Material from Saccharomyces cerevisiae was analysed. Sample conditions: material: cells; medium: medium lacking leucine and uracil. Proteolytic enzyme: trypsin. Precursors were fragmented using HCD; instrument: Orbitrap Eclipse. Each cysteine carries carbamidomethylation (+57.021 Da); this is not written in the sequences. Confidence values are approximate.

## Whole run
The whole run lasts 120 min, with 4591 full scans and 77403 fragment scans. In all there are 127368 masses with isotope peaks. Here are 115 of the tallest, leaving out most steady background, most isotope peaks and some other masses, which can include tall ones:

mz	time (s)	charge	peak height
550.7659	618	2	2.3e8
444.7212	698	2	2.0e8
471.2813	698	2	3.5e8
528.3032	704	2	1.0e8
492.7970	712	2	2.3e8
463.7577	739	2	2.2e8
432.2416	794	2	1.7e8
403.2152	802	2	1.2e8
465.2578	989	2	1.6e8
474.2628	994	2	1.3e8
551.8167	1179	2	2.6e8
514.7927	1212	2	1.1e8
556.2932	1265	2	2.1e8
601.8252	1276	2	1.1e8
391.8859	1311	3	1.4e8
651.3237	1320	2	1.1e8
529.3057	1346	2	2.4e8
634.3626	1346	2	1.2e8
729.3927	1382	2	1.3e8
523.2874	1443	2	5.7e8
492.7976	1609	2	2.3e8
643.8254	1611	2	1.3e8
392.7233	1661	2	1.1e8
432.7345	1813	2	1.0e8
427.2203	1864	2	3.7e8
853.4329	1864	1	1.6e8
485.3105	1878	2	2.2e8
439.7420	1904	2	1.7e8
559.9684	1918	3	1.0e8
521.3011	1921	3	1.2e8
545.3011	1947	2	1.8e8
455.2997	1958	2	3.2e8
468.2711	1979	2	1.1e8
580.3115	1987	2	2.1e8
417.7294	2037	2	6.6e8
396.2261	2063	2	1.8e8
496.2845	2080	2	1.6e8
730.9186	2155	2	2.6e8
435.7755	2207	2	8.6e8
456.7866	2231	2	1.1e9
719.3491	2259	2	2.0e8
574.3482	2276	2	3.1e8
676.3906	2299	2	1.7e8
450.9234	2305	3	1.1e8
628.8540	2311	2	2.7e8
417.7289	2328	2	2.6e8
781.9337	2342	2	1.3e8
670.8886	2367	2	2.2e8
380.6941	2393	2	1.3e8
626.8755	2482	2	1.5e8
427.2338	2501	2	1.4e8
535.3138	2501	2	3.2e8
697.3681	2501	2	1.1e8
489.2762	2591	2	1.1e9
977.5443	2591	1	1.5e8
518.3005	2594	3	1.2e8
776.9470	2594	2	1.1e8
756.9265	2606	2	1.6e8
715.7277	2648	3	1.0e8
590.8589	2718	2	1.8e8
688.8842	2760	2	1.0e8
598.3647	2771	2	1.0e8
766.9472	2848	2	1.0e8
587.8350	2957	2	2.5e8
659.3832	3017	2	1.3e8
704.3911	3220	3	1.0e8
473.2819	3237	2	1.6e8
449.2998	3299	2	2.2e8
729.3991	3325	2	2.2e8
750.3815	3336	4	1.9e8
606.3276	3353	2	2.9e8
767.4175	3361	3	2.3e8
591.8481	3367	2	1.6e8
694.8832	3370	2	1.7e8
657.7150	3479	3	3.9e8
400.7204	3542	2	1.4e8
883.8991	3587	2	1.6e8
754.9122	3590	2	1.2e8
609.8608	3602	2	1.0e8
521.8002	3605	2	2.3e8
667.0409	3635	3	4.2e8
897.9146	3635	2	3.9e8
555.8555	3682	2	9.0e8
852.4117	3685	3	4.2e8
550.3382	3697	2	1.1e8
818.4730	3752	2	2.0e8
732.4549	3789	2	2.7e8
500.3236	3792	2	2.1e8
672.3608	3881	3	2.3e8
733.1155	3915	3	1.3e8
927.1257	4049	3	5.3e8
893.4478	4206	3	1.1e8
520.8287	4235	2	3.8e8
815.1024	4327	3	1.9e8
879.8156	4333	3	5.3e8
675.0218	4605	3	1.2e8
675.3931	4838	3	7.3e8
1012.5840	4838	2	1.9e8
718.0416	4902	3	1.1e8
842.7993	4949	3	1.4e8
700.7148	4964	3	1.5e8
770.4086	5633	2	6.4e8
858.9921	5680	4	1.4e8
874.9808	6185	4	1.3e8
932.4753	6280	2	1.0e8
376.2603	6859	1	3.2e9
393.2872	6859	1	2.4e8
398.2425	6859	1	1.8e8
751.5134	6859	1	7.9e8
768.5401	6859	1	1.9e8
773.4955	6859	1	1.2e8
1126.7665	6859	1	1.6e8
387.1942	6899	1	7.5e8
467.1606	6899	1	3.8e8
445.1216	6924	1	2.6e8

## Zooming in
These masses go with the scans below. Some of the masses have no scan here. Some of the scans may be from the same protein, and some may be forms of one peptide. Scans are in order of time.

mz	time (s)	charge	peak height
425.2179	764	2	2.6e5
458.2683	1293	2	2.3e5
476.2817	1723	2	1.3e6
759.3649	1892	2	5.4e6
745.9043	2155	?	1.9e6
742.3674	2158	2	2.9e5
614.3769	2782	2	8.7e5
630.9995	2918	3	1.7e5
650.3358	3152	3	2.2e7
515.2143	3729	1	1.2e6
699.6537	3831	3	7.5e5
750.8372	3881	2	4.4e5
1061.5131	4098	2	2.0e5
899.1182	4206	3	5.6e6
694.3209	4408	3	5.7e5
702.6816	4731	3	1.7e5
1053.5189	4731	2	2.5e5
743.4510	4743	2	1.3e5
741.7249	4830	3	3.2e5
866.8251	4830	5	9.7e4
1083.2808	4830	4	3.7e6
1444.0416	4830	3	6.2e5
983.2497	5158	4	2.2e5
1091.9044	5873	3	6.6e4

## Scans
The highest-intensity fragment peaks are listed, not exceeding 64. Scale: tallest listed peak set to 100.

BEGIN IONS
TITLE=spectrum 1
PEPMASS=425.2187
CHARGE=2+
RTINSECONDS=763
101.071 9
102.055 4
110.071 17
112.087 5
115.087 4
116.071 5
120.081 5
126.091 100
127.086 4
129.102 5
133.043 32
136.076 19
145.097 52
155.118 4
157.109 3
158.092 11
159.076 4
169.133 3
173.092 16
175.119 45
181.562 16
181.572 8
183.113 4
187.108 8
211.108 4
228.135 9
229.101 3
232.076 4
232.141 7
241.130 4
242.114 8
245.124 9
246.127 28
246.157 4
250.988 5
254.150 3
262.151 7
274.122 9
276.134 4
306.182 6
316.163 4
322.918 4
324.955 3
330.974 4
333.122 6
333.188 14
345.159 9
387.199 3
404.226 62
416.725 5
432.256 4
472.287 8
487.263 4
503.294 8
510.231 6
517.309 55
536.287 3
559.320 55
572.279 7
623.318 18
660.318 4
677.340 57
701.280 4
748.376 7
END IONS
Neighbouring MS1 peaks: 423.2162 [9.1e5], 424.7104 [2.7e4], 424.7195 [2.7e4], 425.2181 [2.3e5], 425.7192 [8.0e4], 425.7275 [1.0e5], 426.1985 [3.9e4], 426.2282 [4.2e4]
Top candidate: TACLAASR (99%)
Source protein: Plasma membrane ATPase 1 (PMA1, P05030) (or a close relative)
Peak labels: 175.119 is y1 | 262.151 is y2 | 333.188 is y3 | 404.226 is y4 | 517.309 is y5 | 677.340 is y6 | 748.376 is y7 | 173.092 is b2 | 333.122 is b3 | 157.109 is y1-H2O | 158.092 is y1-NH3 | 245.124 is y2-NH3 | 316.163 is y3-NH3 | 387.199 is y4-NH3 | 660.318 is y6-NH3 | 145.097 is a2 | 159.076 is internal AS | 232.076 is internal AC | 246.127 is internal CL-CO | 274.122 is internal CL | 345.159 is internal ACL | 112.087 is R-NH3 immonium | 133.043 is C(cam) immonium

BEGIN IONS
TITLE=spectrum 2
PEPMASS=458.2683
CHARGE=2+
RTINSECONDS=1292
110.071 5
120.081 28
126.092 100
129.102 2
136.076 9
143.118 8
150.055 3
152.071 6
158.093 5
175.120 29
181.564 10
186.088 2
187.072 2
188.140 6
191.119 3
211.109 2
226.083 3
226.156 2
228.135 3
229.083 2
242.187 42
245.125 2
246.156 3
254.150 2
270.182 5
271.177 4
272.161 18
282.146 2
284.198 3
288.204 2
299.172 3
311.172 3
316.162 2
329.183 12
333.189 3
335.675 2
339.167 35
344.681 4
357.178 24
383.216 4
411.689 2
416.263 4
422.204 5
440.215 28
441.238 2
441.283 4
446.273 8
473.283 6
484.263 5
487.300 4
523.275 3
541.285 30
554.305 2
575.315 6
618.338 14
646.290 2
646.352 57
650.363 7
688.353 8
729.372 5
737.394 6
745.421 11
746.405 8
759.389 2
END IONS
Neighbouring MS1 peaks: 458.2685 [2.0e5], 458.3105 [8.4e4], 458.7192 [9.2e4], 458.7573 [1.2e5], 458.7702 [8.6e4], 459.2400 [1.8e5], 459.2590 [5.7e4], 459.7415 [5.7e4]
Top candidate: K(ac)VAELASR (99%)
Source protein: Plasma membrane ATPase 1 (PMA1, P05030) (or a close relative)
Peak labels: 175.120 is y1 | 333.189 is y3 | 446.273 is y4 | 575.315 is y5 | 646.352 is y6 | 745.421 is y7 | 270.182 is b2 | 158.093 is y1-NH3 | 245.125 is y2-NH3 | 316.162 is y3-NH3 | 143.118 is a1 | 242.187 is a2 | 254.150 is internal LAS-H2O | 272.161 is internal LAS | 126.092 is K(ac)-NH3 immonium

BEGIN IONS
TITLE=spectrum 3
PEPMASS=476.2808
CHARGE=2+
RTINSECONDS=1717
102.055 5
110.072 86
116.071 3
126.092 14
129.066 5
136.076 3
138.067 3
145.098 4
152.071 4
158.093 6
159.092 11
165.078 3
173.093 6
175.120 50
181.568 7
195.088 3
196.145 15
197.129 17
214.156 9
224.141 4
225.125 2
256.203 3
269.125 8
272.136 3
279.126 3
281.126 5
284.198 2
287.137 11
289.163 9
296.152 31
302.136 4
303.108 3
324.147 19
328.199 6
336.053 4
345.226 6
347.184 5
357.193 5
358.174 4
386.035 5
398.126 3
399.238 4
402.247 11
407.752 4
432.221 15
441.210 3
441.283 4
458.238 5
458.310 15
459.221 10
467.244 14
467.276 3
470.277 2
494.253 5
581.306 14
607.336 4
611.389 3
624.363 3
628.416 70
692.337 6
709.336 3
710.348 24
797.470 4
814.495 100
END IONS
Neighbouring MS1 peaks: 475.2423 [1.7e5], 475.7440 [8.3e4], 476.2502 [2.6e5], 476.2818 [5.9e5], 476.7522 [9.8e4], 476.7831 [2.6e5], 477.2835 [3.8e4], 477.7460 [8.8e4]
Top candidate: EARHLGLR (95%)
Source protein: Plasma membrane ATPase 1 (PMA1, P05030)
Peak labels: 175.120 is y1 | 345.226 is y3 | 458.310 is y4 | 357.193 is b3 | 494.253 is b4 | 607.336 is b5 | 158.093 is y1-NH3 | 328.199 is y3-NH3 | 441.283 is y4-NH3 | 102.055 is a1 | 173.093 is a2 | 467.276 is precursor-H2O++ | 284.198 is internal LGL | 110.072 is H immonium

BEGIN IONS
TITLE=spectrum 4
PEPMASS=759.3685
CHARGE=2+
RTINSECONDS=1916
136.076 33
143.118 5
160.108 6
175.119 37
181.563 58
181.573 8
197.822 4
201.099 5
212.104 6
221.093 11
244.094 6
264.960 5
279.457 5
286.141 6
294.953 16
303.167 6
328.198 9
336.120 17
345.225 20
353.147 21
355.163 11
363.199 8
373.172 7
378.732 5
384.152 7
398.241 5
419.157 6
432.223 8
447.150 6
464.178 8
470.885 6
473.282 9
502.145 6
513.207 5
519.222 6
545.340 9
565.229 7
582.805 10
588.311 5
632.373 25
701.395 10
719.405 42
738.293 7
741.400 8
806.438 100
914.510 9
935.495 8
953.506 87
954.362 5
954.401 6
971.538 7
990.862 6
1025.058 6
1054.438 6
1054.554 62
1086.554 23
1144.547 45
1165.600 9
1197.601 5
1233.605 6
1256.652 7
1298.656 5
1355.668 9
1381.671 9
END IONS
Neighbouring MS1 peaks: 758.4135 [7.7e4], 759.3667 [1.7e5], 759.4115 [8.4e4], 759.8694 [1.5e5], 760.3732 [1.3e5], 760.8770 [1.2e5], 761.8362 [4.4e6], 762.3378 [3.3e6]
Top candidate: YGDQTFSSSTVK(ac)R (99%)
Source protein: Plasma membrane ATPase 1 (PMA1, P05030)
Peak labels: 175.119 is y1 | 345.225 is y2 | 545.340 is y4 | 632.373 is y5 | 719.405 is y6 | 806.438 is y7 | 953.506 is y8 | 1054.554 is y9 | 221.093 is b2 | 336.120 is b3 | 464.178 is b4 | 565.229 is b5 | 328.198 is y2-NH3 | 701.395 is y6-H2O | 935.495 is y8-H2O | 582.805 is y10-H2O++ | 447.150 is b4-NH3 | 244.094 is internal DQ | 136.076 is Y immonium | 143.118 is K(ac) immonium

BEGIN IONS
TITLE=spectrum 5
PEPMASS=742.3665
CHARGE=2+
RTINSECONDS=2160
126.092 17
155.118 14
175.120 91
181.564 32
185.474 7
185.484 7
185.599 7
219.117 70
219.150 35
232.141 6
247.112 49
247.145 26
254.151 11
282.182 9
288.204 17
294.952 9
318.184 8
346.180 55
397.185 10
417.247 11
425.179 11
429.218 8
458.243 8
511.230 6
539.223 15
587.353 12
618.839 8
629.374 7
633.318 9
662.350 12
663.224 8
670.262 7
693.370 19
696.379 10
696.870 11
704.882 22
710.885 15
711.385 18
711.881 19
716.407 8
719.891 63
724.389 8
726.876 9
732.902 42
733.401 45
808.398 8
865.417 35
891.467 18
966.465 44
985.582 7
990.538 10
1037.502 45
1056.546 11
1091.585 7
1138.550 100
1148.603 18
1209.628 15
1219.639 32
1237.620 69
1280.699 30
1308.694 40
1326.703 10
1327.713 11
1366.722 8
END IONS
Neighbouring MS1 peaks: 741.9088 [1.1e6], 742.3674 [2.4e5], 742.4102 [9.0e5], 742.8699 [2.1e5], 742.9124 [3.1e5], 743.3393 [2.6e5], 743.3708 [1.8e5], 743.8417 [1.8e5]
Top candidate: M(ox)VVTATGDNTFVGR (99%)
Source protein: Plasma membrane ATPase 1 (PMA1, P05030) (or a close relative)
Peak labels: 175.120 is y1 | 232.141 is y2 | 693.370 is y6 | 808.398 is y7 | 865.417 is y8 | 966.465 is y9 | 1037.502 is y10 | 1138.550 is y11 | 1237.620 is y12 | 247.112 is b2 | 346.180 is b3 | 282.182 is b3-CH4SO | 429.218 is b4-H2O | 219.117 is a2 | 318.184 is a3 | 219.150 is internal FV-CO | 247.145 is internal FV

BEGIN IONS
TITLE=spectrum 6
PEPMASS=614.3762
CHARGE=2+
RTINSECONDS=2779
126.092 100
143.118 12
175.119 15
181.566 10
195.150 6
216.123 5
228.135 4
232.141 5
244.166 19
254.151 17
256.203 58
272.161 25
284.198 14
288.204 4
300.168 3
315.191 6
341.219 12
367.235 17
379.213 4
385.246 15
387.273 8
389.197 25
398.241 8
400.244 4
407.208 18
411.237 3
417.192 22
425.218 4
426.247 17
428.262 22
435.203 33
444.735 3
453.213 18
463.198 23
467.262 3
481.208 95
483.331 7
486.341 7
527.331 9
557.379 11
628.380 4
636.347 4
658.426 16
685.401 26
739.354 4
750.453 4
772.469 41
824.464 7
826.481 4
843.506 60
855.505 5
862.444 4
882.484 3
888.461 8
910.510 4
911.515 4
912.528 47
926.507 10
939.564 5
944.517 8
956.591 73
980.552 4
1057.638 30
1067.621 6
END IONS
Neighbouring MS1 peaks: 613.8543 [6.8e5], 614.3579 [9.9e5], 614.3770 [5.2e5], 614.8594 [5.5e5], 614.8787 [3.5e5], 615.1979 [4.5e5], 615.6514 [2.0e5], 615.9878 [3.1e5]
Top candidate: K(ac)TLANTAVVIR (99%)
Source protein: Plasma membrane ATPase 1 (PMA1, P05030)
Peak labels: 175.119 is y1 | 288.204 is y2 | 387.273 is y3 | 486.341 is y4 | 557.379 is y5 | 658.426 is y6 | 772.469 is y7 | 843.506 is y8 | 956.591 is y9 | 1057.638 is y10 | 272.161 is b2 | 385.246 is b3 | 826.481 is y8-NH3 | 939.564 is y9-NH3 | 254.151 is b2-H2O | 367.235 is b3-H2O | 143.118 is a1 | 244.166 is a2 | 126.092 is K(ac)-NH3 immonium

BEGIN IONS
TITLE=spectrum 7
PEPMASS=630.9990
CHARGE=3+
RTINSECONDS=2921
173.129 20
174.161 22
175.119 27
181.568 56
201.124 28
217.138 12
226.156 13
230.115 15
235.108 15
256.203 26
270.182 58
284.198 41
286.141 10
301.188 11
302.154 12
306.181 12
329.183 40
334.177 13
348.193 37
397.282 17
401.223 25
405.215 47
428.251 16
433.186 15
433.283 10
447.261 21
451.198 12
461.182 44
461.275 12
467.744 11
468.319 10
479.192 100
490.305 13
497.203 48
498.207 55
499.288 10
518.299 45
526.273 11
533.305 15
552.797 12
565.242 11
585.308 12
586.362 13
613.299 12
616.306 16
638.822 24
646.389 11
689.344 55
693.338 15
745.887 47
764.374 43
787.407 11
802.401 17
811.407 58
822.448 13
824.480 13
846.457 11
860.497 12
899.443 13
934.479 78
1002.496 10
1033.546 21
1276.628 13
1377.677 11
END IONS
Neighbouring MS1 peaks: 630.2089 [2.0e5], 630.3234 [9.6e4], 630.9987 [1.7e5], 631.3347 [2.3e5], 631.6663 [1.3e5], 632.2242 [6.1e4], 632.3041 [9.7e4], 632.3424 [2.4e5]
Top candidate: VK(ac)MLTGDAVGIAKETCR (98%)
Source protein: Plasma membrane ATPase 1 (PMA1, P05030)
Peak labels: 175.119 is y1 | 565.242 is y4 | 693.338 is y5 | 764.374 is y6 | 934.479 is y8 | 467.744 is y8++ | 1033.546 is y9 | 552.797 is y10++ | 1276.628 is y12 | 638.822 is y12++ | 1377.677 is y13 | 689.344 is y13++ | 745.887 is y14++ | 811.407 is y15++ | 270.182 is b2 | 401.223 is b3 | 787.407 is b7 | 802.401 is y15-H2O++ | 286.141 is internal DAV | 329.183 is internal AKE

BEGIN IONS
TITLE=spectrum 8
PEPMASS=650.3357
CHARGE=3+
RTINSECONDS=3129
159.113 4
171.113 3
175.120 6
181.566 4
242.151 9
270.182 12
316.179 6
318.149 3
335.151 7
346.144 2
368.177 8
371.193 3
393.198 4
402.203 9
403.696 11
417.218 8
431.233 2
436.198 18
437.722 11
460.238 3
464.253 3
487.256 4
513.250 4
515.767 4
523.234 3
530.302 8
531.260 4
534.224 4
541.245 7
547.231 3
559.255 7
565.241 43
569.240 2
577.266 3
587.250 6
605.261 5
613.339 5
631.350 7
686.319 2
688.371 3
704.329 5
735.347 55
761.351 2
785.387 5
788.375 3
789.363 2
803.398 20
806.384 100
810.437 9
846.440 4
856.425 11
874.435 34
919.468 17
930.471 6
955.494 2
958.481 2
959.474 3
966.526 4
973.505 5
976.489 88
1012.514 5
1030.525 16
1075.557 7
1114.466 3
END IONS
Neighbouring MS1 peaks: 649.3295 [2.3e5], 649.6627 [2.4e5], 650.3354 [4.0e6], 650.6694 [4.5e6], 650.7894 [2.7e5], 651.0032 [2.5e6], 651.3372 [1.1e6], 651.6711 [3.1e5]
Compared with scan 7, the neutral mass is about 58.01 Da heavier. Shared peaks include scan 7's b2, y1 and y4.
Top candidate: VK(ac)M(ox)LTGDAVGIAK(ac)ETCR (65%) or (ac)-VKM(ox)LTGDAVGIAK(ac)ETCR (5%) or something unlisted (30%)
The peaks do not settle the modification site.
Source protein: Plasma membrane ATPase 1 (PMA1, P05030), if the peptide is right
Peak labels (top candidate): 175.120 is y1 | 335.151 is y2 | 436.198 is y3 | 565.241 is y4 | 735.347 is y5 | 368.177 is y5++ | 806.384 is y6 | 403.696 is y6++ | 919.468 is y7 | 460.238 is y7++ | 976.489 is y8 | 1075.557 is y9 | 270.182 is b2 | 417.218 is b3 | 530.302 is b4 | 631.350 is b5 | 316.179 is b5++ | 688.371 is b6 | 803.398 is b7 | 402.203 is b7++ | 874.435 is b8 | 437.722 is b8++ | 973.505 is b9 | 487.256 is b9++ | 1030.525 is b10 | 515.767 is b10++ | 547.231 is y4-H2O | 788.375 is y6-H2O | 789.363 is y6-NH3 | 958.481 is y8-H2O | 613.339 is b5-H2O | 785.387 is b7-H2O | 393.198 is b7-H2O++ | 810.437 is b8-CH4SO | 856.425 is b8-H2O | 955.494 is b9-H2O | 966.526 is b10-CH4SO | 1012.514 is b10-H2O | 846.440 is a8 | 171.113 is internal AV | 242.151 is internal AK(ac) | 318.149 is internal K(ac)M(ox) | 371.193 is internal AK(ac)E | 431.233 is internal K(ac)M(ox)L

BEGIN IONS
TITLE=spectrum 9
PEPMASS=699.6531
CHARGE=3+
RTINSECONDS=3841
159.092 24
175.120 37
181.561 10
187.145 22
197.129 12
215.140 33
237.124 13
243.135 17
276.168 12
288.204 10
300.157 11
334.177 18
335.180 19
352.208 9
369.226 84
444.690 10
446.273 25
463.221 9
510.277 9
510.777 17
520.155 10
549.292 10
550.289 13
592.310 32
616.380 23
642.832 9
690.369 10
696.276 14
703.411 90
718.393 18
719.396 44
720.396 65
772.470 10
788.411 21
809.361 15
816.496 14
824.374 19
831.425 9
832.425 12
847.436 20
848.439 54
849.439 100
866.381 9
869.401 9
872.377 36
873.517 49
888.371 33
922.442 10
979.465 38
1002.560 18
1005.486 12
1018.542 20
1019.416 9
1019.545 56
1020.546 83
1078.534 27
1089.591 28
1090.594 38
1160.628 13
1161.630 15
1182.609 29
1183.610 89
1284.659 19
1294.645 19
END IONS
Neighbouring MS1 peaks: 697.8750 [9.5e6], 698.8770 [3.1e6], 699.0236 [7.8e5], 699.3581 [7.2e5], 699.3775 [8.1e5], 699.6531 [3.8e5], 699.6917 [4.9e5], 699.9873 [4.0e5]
Top candidate: GEGHWEILGVMPCM(ox)DPPR (65%) or GEGHWEILGVM(ox)PCMDPPR (25%)
The peaks do not settle the modification site.
Source protein: Plasma membrane ATPase 1 (PMA1, P05030) (or a close relative)
Peak labels (top candidate): 175.120 is y1 | 369.226 is y3 | 888.371 is y7 | 444.690 is y7++ | 1019.416 is y8 | 696.276 is b6 | 809.361 is b7 | 922.442 is b8 | 979.465 is b9 | 1078.534 is b10 | 824.374 is y7-CH4SO | 159.092 is W immonium

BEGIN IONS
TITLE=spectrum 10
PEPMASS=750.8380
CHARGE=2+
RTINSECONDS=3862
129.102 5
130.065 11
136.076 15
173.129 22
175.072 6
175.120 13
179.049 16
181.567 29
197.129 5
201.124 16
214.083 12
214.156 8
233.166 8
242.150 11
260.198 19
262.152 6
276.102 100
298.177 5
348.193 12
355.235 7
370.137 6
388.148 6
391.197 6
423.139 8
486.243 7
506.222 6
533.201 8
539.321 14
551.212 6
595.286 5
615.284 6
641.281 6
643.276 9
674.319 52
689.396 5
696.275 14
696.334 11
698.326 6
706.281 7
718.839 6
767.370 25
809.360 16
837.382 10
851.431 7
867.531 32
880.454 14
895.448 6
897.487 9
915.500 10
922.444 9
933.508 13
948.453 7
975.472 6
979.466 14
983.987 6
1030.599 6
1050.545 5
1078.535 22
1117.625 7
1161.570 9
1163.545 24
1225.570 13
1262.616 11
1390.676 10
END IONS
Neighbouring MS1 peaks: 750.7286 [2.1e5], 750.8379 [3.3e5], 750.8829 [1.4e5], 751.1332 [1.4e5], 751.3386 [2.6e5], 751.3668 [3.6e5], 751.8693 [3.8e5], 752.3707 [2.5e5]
Top candidate: GEGHWEILGVM(ox)PC (99%)
Source protein: Plasma membrane ATPase 1 (PMA1, P05030) (or a close relative)
Peak labels: 179.049 is y1 | 276.102 is y2 | 423.139 is y3 | 696.275 is b6 | 809.360 is b7 | 922.444 is b8 | 979.466 is b9 | 1078.535 is b10 | 1225.570 is b11 | 1161.570 is b11-CH4SO | 1050.545 is a10 | 718.839 is precursor-CH4SO++

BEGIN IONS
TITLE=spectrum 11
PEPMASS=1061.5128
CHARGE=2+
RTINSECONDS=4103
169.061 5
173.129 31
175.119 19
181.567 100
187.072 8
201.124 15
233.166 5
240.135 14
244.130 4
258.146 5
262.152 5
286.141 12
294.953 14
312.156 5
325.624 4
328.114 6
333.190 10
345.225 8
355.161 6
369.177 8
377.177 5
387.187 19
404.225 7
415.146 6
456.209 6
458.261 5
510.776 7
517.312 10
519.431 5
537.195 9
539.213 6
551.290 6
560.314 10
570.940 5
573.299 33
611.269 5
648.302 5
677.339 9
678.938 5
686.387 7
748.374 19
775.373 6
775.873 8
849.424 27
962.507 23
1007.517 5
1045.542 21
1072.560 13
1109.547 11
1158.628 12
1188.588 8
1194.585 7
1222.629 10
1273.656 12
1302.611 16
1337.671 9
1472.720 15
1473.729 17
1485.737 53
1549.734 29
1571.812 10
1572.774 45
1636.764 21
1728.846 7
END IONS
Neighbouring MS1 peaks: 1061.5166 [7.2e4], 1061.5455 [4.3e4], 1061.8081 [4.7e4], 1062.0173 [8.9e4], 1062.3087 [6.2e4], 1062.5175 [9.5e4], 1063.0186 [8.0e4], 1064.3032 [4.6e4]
Against scan 1, the neutral mass is about 1272.59 Da heavier. Shared peaks include that scan's y1, y2, y3, y4, y5, y6 and y7.
Top candidate: TVEGVSPDDLM(ox)LTACLAASR (99%)
Source protein: Plasma membrane ATPase 1 (PMA1, P05030) (or a close relative)
Peak labels: 175.119 is y1 | 262.152 is y2 | 333.190 is y3 | 404.225 is y4 | 517.312 is y5 | 677.339 is y6 | 748.374 is y7 | 849.424 is y8 | 962.507 is y9 | 1109.547 is y10 | 1222.629 is y11 | 1337.671 is y12 | 1549.734 is y14 | 775.373 is y14++ | 1636.764 is y15 | 201.124 is b2 | 387.187 is b4 | 1045.542 is y10-CH4SO | 1158.628 is y11-CH4SO | 1273.656 is y12-CH4SO | 1485.737 is y14-CH4SO | 1572.774 is y15-CH4SO | 312.156 is b3-H2O | 369.177 is b4-H2O | 173.129 is a2 | 244.130 is internal GVS | 286.141 is internal VEG | 328.114 is internal PDD | 415.146 is internal SPDD | 775.873 is y14++ 13C

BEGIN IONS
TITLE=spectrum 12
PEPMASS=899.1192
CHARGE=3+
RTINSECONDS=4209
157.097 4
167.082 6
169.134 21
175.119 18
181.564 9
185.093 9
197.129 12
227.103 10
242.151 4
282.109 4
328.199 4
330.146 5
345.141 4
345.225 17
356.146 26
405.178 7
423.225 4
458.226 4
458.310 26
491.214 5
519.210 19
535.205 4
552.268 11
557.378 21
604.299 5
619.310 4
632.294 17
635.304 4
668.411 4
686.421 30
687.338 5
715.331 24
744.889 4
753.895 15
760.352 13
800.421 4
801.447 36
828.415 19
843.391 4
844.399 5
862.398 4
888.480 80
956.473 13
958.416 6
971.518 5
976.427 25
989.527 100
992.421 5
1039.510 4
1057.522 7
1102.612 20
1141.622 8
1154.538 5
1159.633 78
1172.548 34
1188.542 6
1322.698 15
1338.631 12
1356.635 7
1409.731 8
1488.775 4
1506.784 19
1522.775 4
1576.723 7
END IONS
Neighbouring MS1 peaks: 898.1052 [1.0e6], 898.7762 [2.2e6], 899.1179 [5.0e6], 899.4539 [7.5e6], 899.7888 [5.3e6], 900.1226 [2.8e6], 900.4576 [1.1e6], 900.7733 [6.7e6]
Top candidate: LVPEEYLQ(deam)TDPSYGLTSDEVLK(ac)R (90%)
Source protein: a variant or close relative of Plasma membrane ATPase 1 (PMA1, P05030)
Peak labels: 175.119 is y1 | 345.225 is y2 | 458.310 is y3 | 557.378 is y4 | 686.421 is y5 | 801.447 is y6 | 888.480 is y7 | 989.527 is y8 | 1102.612 is y9 | 1159.633 is y10 | 1322.698 is y11 | 1409.731 is y12 | 1506.784 is y13 | 753.895 is y13++ | 328.199 is y2-NH3 | 668.411 is y5-H2O | 971.518 is y8-H2O | 1141.622 is y10-H2O | 1488.775 is y13-H2O | 744.889 is y13-H2O++ | 1172.548 is b10-NH3 | 1356.635 is b12-NH3 | 157.097 is internal PS-CO | 167.082 is internal PS-H2O | 169.134 is internal VP-CO | 185.093 is internal PS | 197.129 is internal VP | 227.103 is internal PE | 356.146 is internal PEE | 405.178 is internal PSYG | 519.210 is internal PEEY | 619.310 is internal PSYGLT | 632.294 is internal PEEYL

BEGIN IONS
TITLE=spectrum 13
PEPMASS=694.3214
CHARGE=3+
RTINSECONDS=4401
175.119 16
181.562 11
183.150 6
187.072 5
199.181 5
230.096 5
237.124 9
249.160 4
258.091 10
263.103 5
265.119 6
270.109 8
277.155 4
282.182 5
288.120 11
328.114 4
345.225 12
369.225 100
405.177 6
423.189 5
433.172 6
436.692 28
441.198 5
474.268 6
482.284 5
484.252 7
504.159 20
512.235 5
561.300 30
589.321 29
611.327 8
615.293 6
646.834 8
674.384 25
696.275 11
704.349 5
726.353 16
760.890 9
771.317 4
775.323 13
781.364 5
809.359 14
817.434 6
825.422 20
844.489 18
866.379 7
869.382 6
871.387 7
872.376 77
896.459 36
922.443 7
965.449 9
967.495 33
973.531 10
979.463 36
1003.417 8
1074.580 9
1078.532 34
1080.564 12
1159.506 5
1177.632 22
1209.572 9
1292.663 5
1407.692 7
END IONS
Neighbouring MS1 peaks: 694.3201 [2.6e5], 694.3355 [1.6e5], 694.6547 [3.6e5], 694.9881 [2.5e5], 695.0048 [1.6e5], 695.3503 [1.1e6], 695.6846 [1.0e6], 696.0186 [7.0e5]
Against scan 10, the neutral mass is about 580.28 Da heavier. Shared peaks include scan 10's b6, b7, b8, b9 and b10. Moved by the same mass: that scan's y3 to 1003.417 (y8 here).
Top candidate: GEGHWEILGVMPCMDPPR (99%)
Source protein: Plasma membrane ATPase 1 (PMA1, P05030) (or a close relative)
Peak labels: 175.119 is y1 | 369.225 is y3 | 484.252 is y4 | 615.293 is y5 | 775.323 is y6 | 872.376 is y7 | 436.692 is y7++ | 1003.417 is y8 | 1159.506 is y10 | 187.072 is b2 | 696.275 is b6 | 809.359 is b7 | 922.443 is b8 | 979.463 is b9 | 1078.532 is b10 | 1209.572 is b11 | 781.364 is a7 | 230.096 is internal PC-CO | 258.091 is internal PC | 504.159 is internal PCMD

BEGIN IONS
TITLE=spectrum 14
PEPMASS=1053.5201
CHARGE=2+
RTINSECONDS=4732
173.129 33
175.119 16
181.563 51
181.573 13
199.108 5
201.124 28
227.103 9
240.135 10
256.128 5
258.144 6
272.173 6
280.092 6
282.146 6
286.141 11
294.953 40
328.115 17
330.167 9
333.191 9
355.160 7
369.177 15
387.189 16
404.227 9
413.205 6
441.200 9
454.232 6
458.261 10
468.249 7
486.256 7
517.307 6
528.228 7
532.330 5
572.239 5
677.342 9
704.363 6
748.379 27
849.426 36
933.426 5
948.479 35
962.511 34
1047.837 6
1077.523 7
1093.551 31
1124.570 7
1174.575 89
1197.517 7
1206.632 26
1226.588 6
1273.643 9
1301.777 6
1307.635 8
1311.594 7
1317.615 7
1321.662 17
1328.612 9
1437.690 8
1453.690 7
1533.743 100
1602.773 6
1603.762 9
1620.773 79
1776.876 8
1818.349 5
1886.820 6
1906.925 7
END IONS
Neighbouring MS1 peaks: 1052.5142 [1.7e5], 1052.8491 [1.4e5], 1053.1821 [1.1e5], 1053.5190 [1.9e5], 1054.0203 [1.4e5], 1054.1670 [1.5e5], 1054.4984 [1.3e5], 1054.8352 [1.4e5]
Compared with scan 11, the neutral mass is about 15.99 Da lighter. Shared peaks include that scan's y1, y3, y4, y5, y6, y7, y8 and y9. Shifted by that mass: scan 11's y10 to 1093.551, y11 to 1206.632, y12 to 1321.662, y14 to 1533.743, y15 to 1620.773.
Top candidate: TVEGVSPDDLMLTACLAASR (99%)
Source protein: Plasma membrane ATPase 1 (PMA1, P05030) (or a close relative)
Peak labels: 175.119 is y1 | 333.191 is y3 | 404.227 is y4 | 517.307 is y5 | 677.342 is y6 | 748.379 is y7 | 849.426 is y8 | 962.511 is y9 | 1093.551 is y10 | 1206.632 is y11 | 1321.662 is y12 | 1533.743 is y14 | 1620.773 is y15 | 1776.876 is y17 | 201.124 is b2 | 330.167 is b3 | 387.189 is b4 | 486.256 is b5 | 1602.773 is y15-H2O | 1603.762 is y15-NH3 | 369.177 is b4-H2O | 468.249 is b5-H2O | 173.129 is a2 | 458.261 is a5 | 286.141 is internal VEG | 328.115 is internal PDD | 441.200 is internal PDDL | 572.239 is internal PDDLM

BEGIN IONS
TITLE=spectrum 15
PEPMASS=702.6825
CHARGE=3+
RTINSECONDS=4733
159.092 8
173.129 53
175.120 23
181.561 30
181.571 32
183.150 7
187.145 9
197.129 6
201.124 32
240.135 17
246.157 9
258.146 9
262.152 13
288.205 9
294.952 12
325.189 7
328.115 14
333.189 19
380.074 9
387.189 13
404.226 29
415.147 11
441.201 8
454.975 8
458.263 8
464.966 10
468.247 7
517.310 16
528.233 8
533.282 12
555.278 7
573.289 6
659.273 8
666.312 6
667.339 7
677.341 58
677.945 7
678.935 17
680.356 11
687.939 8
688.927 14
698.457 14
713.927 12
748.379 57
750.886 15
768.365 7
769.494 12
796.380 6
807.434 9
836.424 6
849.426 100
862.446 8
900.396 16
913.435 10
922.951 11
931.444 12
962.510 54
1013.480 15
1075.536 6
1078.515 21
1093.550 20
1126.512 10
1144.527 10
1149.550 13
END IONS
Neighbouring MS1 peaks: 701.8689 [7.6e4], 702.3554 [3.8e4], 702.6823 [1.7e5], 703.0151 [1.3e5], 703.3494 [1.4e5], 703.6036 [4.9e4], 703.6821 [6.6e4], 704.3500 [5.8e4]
The same neutral mass as scan 14, at another charge and at about the same time. The peaks in common include that scan's y3, y4, y5, y6, y7, y8, y9 and y10.
Top candidate: TVEGVSPDDLMLTACLAASR (98%)
Source protein: Plasma membrane ATPase 1 (PMA1, P05030) (or a close relative)
Peak labels: 175.120 is y1 | 262.152 is y2 | 333.189 is y3 | 404.226 is y4 | 517.310 is y5 | 677.341 is y6 | 748.379 is y7 | 849.426 is y8 | 962.510 is y9 | 1093.550 is y10 | 201.124 is b2 | 387.189 is b4 | 573.289 is b6 | 900.396 is b9 | 1013.480 is b10 | 1144.527 is b11 | 1075.536 is y10-H2O | 468.247 is b5-H2O | 555.278 is b6-H2O | 1126.512 is b11-H2O | 173.129 is a2 | 328.115 is internal PDD | 415.147 is internal SPDD | 441.201 is internal PDDL

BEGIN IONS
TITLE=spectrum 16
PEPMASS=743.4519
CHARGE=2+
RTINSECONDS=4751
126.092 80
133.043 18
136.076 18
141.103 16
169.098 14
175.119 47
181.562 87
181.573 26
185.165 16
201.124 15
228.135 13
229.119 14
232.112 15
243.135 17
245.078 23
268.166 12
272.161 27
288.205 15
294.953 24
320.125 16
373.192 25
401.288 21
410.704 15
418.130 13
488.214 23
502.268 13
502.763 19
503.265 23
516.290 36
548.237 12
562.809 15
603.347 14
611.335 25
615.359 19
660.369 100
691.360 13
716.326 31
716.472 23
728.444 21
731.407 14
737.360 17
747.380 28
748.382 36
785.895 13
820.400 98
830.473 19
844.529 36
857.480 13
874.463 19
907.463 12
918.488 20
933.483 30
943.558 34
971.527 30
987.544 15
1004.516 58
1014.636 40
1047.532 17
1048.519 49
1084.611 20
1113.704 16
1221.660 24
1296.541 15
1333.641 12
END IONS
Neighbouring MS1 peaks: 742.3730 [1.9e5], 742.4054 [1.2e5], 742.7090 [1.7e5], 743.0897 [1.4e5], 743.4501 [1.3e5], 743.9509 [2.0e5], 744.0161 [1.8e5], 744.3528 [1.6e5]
Top candidate: IVCVK(ac)GAPLFVLK (90%)
Source protein: Plasma membrane ATPase 1 (PMA1, P05030) (or a close relative)
Peak labels: 716.472 is y6 | 844.529 is y8 | 1014.636 is y9 | 1113.704 is y10 | 373.192 is b3 | 185.165 is a2 | 126.092 is K(ac)-NH3 immonium | 133.043 is C(cam) immonium
Probably mixed in: FGDSSSPAFGDLDLCGSDLIR [z=3] - 175.119 is y1 | 288.205 is y2 | 320.125 is b3 | 401.288 is y3 | 603.347 is y5 | 660.369 is y6 | 820.400 is y7 | 933.483 is y8 | 1296.541 is b13 | 1333.641 is y12

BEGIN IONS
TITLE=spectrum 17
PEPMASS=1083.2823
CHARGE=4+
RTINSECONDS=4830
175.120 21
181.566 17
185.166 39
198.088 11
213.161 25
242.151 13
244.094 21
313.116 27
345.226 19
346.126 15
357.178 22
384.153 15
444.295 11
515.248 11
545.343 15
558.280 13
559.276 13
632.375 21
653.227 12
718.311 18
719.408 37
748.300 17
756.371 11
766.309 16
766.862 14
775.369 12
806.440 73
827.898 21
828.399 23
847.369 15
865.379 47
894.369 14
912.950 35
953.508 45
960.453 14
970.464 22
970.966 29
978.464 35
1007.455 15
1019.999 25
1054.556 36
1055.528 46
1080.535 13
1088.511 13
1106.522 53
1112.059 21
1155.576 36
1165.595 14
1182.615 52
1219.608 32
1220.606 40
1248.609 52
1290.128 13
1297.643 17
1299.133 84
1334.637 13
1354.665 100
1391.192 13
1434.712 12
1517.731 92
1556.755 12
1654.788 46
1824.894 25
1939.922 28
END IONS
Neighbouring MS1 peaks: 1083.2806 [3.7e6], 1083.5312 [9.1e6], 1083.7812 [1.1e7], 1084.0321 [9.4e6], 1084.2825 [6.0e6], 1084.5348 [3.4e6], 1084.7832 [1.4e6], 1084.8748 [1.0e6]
Against scan 4, this peptide measures about 2812.38 Da heavier. Recurring here: that scan's y1, y2, y4, y5, y6, y7, y8 and y9.
Top candidate: IVTEDCFLQIDQSAITGESLAVDK(ac)HYGDQTFSSSTVK(ac)R (90%)
Source protein: Plasma membrane ATPase 1 (PMA1, P05030)
Peak labels: 175.120 is y1 | 345.226 is y2 | 444.295 is y3 | 545.343 is y4 | 632.375 is y5 | 719.408 is y6 | 806.440 is y7 | 953.508 is y8 | 1054.556 is y9 | 1182.615 is y10 | 1297.643 is y11 | 1354.665 is y12 | 1517.731 is y13 | 1654.788 is y14 | 827.898 is y14++ | 1824.894 is y15 | 912.950 is y15++ | 1939.922 is y16 | 970.464 is y16++ | 1019.999 is y17++ | 1055.528 is y18++ | 1112.059 is y19++ | 1155.576 is y20++ | 1248.609 is y22++ | 1299.133 is y23++ | 1391.192 is y25++ | 1434.712 is y26++ | 213.161 is b2 | 558.280 is b5 | 718.311 is b6 | 865.379 is b7 | 978.464 is b8 | 1106.522 is b9 | 1219.608 is b10 | 1334.637 is b11 | 1165.595 is y10-NH3 | 1290.128 is y23-H2O++ | 847.369 is b7-H2O | 960.453 is b8-H2O | 1088.511 is b9-H2O | 185.166 is a2 | 242.151 is internal LQ | 244.094 is internal DQ | 346.126 is internal TED | 357.178 is internal QID | 828.399 is y14++ 13C | 970.966 is y16++ 13C | 1220.606 is b10 13C

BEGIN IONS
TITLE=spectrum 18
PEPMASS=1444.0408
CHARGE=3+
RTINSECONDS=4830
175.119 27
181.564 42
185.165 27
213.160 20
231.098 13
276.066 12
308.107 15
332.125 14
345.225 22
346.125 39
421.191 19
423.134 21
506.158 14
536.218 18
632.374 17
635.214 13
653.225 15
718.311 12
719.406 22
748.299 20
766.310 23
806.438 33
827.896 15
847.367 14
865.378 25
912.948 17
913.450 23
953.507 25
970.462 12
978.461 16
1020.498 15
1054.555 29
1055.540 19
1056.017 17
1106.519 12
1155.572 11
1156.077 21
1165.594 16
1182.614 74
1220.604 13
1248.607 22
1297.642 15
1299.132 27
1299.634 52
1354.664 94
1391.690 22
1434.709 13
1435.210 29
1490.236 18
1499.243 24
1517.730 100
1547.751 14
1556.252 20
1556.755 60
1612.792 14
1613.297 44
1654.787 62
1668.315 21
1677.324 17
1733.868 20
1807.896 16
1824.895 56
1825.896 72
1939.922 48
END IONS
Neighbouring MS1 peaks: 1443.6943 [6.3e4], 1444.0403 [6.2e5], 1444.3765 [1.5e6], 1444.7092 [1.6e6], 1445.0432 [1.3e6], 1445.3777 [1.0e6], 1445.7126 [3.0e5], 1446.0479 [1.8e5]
The same neutral mass as scan 17, at another charge and at about the same time. Shared peaks include that scan's y15, y15++, y16, y16++, y20++, y22++, y23++ and y26++.
Top candidate: IVTEDCFLQIDQSAITGESLAVDK(ac)HYGDQTFSSSTVK(ac)R (90%)
Source protein: Plasma membrane ATPase 1 (PMA1, P05030)
Peak labels: 175.119 is y1 | 345.225 is y2 | 632.374 is y5 | 719.406 is y6 | 806.438 is y7 | 953.507 is y8 | 1054.555 is y9 | 1182.614 is y10 | 1297.642 is y11 | 1354.664 is y12 | 1517.730 is y13 | 1654.787 is y14 | 827.896 is y14++ | 1824.895 is y15 | 912.948 is y15++ | 1939.922 is y16 | 970.462 is y16++ | 1155.572 is y20++ | 1248.607 is y22++ | 1299.132 is y23++ | 1434.709 is y26++ | 1556.252 is y28++ | 1612.792 is y29++ | 213.160 is b2 | 718.311 is b6 | 865.378 is b7 | 978.461 is b8 | 1106.519 is b9 | 1165.594 is y10-NH3 | 1490.236 is y27-NH3++ | 1668.315 is y30-NH3++ | 847.367 is b7-H2O | 185.165 is a2 | 231.098 is internal TE | 276.066 is internal DC | 308.107 is internal CF | 346.125 is internal TED | 421.191 is internal CFL | 423.134 is internal DCF | 506.158 is internal TEDC | 536.218 is internal DCFL | 913.450 is y15++ 13C | 1156.077 is y20++ 13C | 1299.634 is y23++ 13C | 1435.210 is y26++ 13C | 1556.755 is y28++ 13C | 1613.297 is y29++ 13C | 1825.896 is y15 13C

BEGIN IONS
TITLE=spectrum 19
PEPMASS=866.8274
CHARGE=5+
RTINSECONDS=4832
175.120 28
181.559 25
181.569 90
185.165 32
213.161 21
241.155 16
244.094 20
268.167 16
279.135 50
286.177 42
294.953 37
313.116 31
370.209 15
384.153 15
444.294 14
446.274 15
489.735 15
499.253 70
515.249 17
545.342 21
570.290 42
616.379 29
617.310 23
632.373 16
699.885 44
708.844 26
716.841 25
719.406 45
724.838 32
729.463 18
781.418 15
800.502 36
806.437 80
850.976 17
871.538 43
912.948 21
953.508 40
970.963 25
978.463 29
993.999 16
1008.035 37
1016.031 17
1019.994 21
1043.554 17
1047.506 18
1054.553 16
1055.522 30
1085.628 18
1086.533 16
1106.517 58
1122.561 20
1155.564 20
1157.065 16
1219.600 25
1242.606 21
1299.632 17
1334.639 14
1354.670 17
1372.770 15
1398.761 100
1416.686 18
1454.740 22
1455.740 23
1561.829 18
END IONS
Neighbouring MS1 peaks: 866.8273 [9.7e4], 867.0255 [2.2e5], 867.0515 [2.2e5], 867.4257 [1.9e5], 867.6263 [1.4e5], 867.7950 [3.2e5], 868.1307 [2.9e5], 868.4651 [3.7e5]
Top candidate: IVTEDCFLQIDQSAITGESLAVDK(ac)HYGDQTFSSSTVK(ac)R (40%) or something unlisted (60%)
Source protein: Plasma membrane ATPase 1 (PMA1, P05030), if the peptide is right
Peak labels: 175.120 is y1 | 444.294 is y3 | 545.342 is y4 | 632.373 is y5 | 719.406 is y6 | 806.437 is y7 | 953.508 is y8 | 1054.553 is y9 | 1354.670 is y12 | 912.948 is y15++ | 1019.994 is y17++ | 1055.522 is y18++ | 1155.564 is y20++ | 213.161 is b2 | 978.463 is b8 | 1106.517 is b9 | 1219.600 is b10 | 1334.639 is b11 | 185.165 is a2 | 268.167 is internal AIT-H2O | 286.177 is internal AIT

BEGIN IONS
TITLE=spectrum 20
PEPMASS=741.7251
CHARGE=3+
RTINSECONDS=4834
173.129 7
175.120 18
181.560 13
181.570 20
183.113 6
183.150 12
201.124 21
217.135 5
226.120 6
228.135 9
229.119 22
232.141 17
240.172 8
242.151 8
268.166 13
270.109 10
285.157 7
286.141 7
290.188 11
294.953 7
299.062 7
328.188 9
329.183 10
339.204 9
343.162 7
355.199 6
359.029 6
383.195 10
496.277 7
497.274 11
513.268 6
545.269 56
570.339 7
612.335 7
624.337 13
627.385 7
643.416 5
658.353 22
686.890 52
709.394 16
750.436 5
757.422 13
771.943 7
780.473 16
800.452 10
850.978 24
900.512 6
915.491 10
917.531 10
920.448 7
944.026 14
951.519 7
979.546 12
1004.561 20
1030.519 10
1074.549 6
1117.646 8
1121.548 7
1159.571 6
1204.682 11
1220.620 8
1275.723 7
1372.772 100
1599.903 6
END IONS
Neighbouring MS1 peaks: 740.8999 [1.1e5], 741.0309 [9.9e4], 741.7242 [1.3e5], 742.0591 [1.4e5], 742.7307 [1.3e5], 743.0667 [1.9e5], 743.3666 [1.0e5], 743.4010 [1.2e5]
Top candidate: EVVPGDILQLEDGTVIPTDGR (99%)
Source protein: Plasma membrane ATPase 1 (PMA1, P05030)
Peak labels: 175.120 is y1 | 232.141 is y2 | 545.269 is y5 | 658.353 is y6 | 757.422 is y7 | 915.491 is y9 | 1030.519 is y10 | 1159.571 is y11 | 229.119 is b2 | 328.188 is b3 | 951.519 is b9 | 201.124 is a2 | 270.109 is internal PGD | 286.141 is internal GDI | 383.195 is internal PGDI | 496.277 is internal PGDIL | 624.337 is internal PGDILQ

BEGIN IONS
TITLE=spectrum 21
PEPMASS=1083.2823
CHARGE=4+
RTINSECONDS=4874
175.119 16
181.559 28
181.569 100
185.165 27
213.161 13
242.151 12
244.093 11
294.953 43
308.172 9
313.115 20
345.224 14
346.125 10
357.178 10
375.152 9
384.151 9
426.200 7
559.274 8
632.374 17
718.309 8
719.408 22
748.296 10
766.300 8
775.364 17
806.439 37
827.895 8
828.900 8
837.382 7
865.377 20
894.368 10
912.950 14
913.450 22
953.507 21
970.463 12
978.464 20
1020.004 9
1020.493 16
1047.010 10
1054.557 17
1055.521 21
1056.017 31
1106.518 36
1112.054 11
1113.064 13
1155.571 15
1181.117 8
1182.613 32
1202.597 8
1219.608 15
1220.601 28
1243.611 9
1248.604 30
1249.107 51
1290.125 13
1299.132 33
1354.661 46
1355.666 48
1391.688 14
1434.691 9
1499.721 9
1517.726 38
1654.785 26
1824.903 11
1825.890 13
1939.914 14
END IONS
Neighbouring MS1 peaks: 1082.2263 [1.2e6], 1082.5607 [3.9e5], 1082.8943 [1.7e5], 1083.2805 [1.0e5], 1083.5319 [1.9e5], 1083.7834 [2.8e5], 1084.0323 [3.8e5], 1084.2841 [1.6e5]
Same precursor as scan 17. Shared peaks include that scan's y16++, y17++, y18++, y19++, y20++, y22++, y23++ and y26++.
Top candidate: IVTEDCFLQIDQSAITGESLAVDK(ac)HYGDQTFSSSTVK(ac)R (90%)
Source protein: Plasma membrane ATPase 1 (PMA1, P05030)
Peak labels: 175.119 is y1 | 345.224 is y2 | 632.374 is y5 | 719.408 is y6 | 806.439 is y7 | 953.507 is y8 | 1054.557 is y9 | 1182.613 is y10 | 1354.661 is y12 | 1517.726 is y13 | 1654.785 is y14 | 827.895 is y14++ | 1824.903 is y15 | 912.950 is y15++ | 1939.914 is y16 | 970.463 is y16++ | 1020.004 is y17++ | 1055.521 is y18++ | 1112.054 is y19++ | 1155.571 is y20++ | 1248.604 is y22++ | 1299.132 is y23++ | 1355.666 is y24++ | 1434.691 is y26++ | 213.161 is b2 | 718.309 is b6 | 865.377 is b7 | 978.464 is b8 | 1106.518 is b9 | 1219.608 is b10 | 1499.721 is y13-H2O | 1047.010 is y18-NH3++ | 1290.125 is y23-H2O++ | 185.165 is a2 | 837.382 is a7 | 242.151 is internal LQ | 244.093 is internal DQ | 308.172 is internal K(ac)H | 346.125 is internal TED | 357.178 is internal QID | 375.152 is internal TGES | 913.450 is y15++ 13C | 1056.017 is y18++ 13C | 1249.107 is y22++ 13C

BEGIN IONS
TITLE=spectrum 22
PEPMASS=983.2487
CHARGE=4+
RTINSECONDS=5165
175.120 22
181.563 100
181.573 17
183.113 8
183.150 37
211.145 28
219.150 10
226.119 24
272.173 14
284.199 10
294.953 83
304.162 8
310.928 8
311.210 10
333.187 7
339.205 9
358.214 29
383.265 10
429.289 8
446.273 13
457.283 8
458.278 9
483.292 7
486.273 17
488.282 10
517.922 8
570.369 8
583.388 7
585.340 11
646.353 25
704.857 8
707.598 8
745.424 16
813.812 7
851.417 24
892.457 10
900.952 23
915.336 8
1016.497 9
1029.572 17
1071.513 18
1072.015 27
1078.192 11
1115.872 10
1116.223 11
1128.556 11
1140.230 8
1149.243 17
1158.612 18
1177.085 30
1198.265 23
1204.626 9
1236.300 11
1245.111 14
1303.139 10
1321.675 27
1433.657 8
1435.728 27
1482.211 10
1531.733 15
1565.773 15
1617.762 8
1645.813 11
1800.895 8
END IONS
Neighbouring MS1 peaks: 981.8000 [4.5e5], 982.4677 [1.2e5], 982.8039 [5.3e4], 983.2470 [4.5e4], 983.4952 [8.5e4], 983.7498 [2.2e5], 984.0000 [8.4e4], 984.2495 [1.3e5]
Relative to scan 2, this peptide measures about 3014.44 Da heavier. Shared peaks include scan 2's y1, y3, y4, y6 and y7.
Top candidate: GAPLFVLK(ac)TVEEDHPIPEDVHENYENK(ac)VAELASR (85%) or something unlisted (15%)
Source protein: Plasma membrane ATPase 1 (PMA1, P05030) (or a close relative)
Peak labels: 175.120 is y1 | 333.187 is y3 | 446.273 is y4 | 646.353 is y6 | 745.424 is y7 | 1029.572 is y9 | 1158.612 is y10 | 1321.675 is y11 | 1435.728 is y12 | 851.417 is y14++ | 1800.895 is y15 | 900.952 is y15++ | 1071.513 is y18++ | 1245.111 is y21++ | 1531.733 is y26++ | 1078.192 is y27+++ | 1115.872 is y28+++ | 226.119 is b3 | 339.205 is b4 | 486.273 is b5 | 585.340 is b6 | 311.210 is a4 | 458.278 is a5 | 358.214 is internal PLF | 383.265 is internal VLK(ac) | 457.283 is internal PLFV | 570.369 is internal PLFVL | 1072.015 is y18++ 13C

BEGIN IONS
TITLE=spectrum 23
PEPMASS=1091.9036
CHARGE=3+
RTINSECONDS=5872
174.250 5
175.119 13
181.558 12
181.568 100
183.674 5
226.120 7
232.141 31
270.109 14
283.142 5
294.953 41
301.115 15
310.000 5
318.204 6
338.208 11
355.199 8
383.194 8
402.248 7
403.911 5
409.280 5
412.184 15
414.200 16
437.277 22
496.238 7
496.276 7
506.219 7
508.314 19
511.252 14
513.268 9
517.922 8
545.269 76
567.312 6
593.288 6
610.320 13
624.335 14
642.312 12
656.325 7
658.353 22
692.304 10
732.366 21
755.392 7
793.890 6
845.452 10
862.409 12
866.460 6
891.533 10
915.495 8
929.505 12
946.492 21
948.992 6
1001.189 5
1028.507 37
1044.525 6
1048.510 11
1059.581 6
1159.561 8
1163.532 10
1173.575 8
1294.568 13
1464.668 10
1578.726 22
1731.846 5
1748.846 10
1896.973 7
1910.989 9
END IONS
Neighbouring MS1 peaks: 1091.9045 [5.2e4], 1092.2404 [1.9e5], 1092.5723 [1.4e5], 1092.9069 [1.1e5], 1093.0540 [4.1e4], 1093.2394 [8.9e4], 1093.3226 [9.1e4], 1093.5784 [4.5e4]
Top candidate: DGQLVEIPANEVVPGDILQLEDGTIIPTDGR (90%)
Source protein: a variant or close relative of Plasma membrane ATPase 1 (PMA1, P05030)
Peak labels: 175.119 is y1 | 232.141 is y2 | 545.269 is y5 | 658.353 is y6 | 929.505 is y9 | 1044.525 is y10 | 1173.575 is y11 | 301.115 is b3 | 414.200 is b4 | 513.268 is b5 | 642.312 is b6 | 755.392 is b7 | 946.492 is y18-H2O++ | 496.238 is b5-NH3 | 270.109 is internal PGD | 283.142 is internal PAN | 383.194 is internal PGDI | 412.184 is internal PANE | 496.276 is internal PGDIL | 511.252 is internal PANEV | 610.320 is internal PANEVV | 624.335 is internal PGDILQ

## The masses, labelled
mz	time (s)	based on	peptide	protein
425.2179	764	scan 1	TACLAASR	PMA1 (or a close relative)
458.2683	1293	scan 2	K(ac)VAELASR	PMA1 (or a close relative)
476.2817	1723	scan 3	EARHLGLR	PMA1
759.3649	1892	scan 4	YGDQTFSSSTVK(ac)R	PMA1
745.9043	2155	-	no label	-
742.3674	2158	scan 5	M(ox)VVTATGDNTFVGR	PMA1 (or a close relative)
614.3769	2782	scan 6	K(ac)TLANTAVVIR	PMA1
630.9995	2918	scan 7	VK(ac)MLTGDAVGIAKETCR	PMA1
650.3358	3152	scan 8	VK(ac)M(ox)LTGDAVGIAK(ac)ETCR (uncertain)	PMA1, if the peptide is right
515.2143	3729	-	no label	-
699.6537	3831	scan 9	GEGHWEILGVMPCM(ox)DPPR (site uncertain)	PMA1 (or a close relative)
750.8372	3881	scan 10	GEGHWEILGVM(ox)PC	PMA1 (or a close relative)
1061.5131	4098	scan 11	TVEGVSPDDLM(ox)LTACLAASR	PMA1 (or a close relative)
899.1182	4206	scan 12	LVPEEYLQ(deam)TDPSYGLTSDEVLK(ac)R	a variant or close relative of PMA1
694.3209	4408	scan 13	GEGHWEILGVMPCMDPPR	PMA1 (or a close relative)
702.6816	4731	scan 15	TVEGVSPDDLMLTACLAASR	PMA1 (or a close relative)
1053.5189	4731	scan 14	TVEGVSPDDLMLTACLAASR	PMA1 (or a close relative)
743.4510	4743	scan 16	IVCVK(ac)GAPLFVLK	PMA1 (or a close relative)
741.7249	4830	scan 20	EVVPGDILQLEDGTVIPTDGR	PMA1
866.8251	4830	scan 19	IVTEDCFLQIDQSAITGESLAVDK(ac)HYGDQTFSSSTVK(ac)R (only a guess)	PMA1, if the peptide is right
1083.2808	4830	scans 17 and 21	IVTEDCFLQIDQSAITGESLAVDK(ac)HYGDQTFSSSTVK(ac)R	PMA1
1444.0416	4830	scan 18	IVTEDCFLQIDQSAITGESLAVDK(ac)HYGDQTFSSSTVK(ac)R	PMA1
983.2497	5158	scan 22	GAPLFVLK(ac)TVEEDHPIPEDVHENYENK(ac)VAELASR	PMA1 (or a close relative)
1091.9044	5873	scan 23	DGQLVEIPANEVVPGDILQLEDGTIIPTDGR	a variant or close relative of PMA1

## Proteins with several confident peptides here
- Scans 1, 2, 3, 4, 5, 6, 7, 9, 10, 11, 12, 13, 14, 15, 16, 17, 18, 20, 21, 22 and 23: 16 peptides of Plasma membrane ATPase 1 (PMA1, P05030) or of its close relatives. Scans 8 and 19 may belong here too.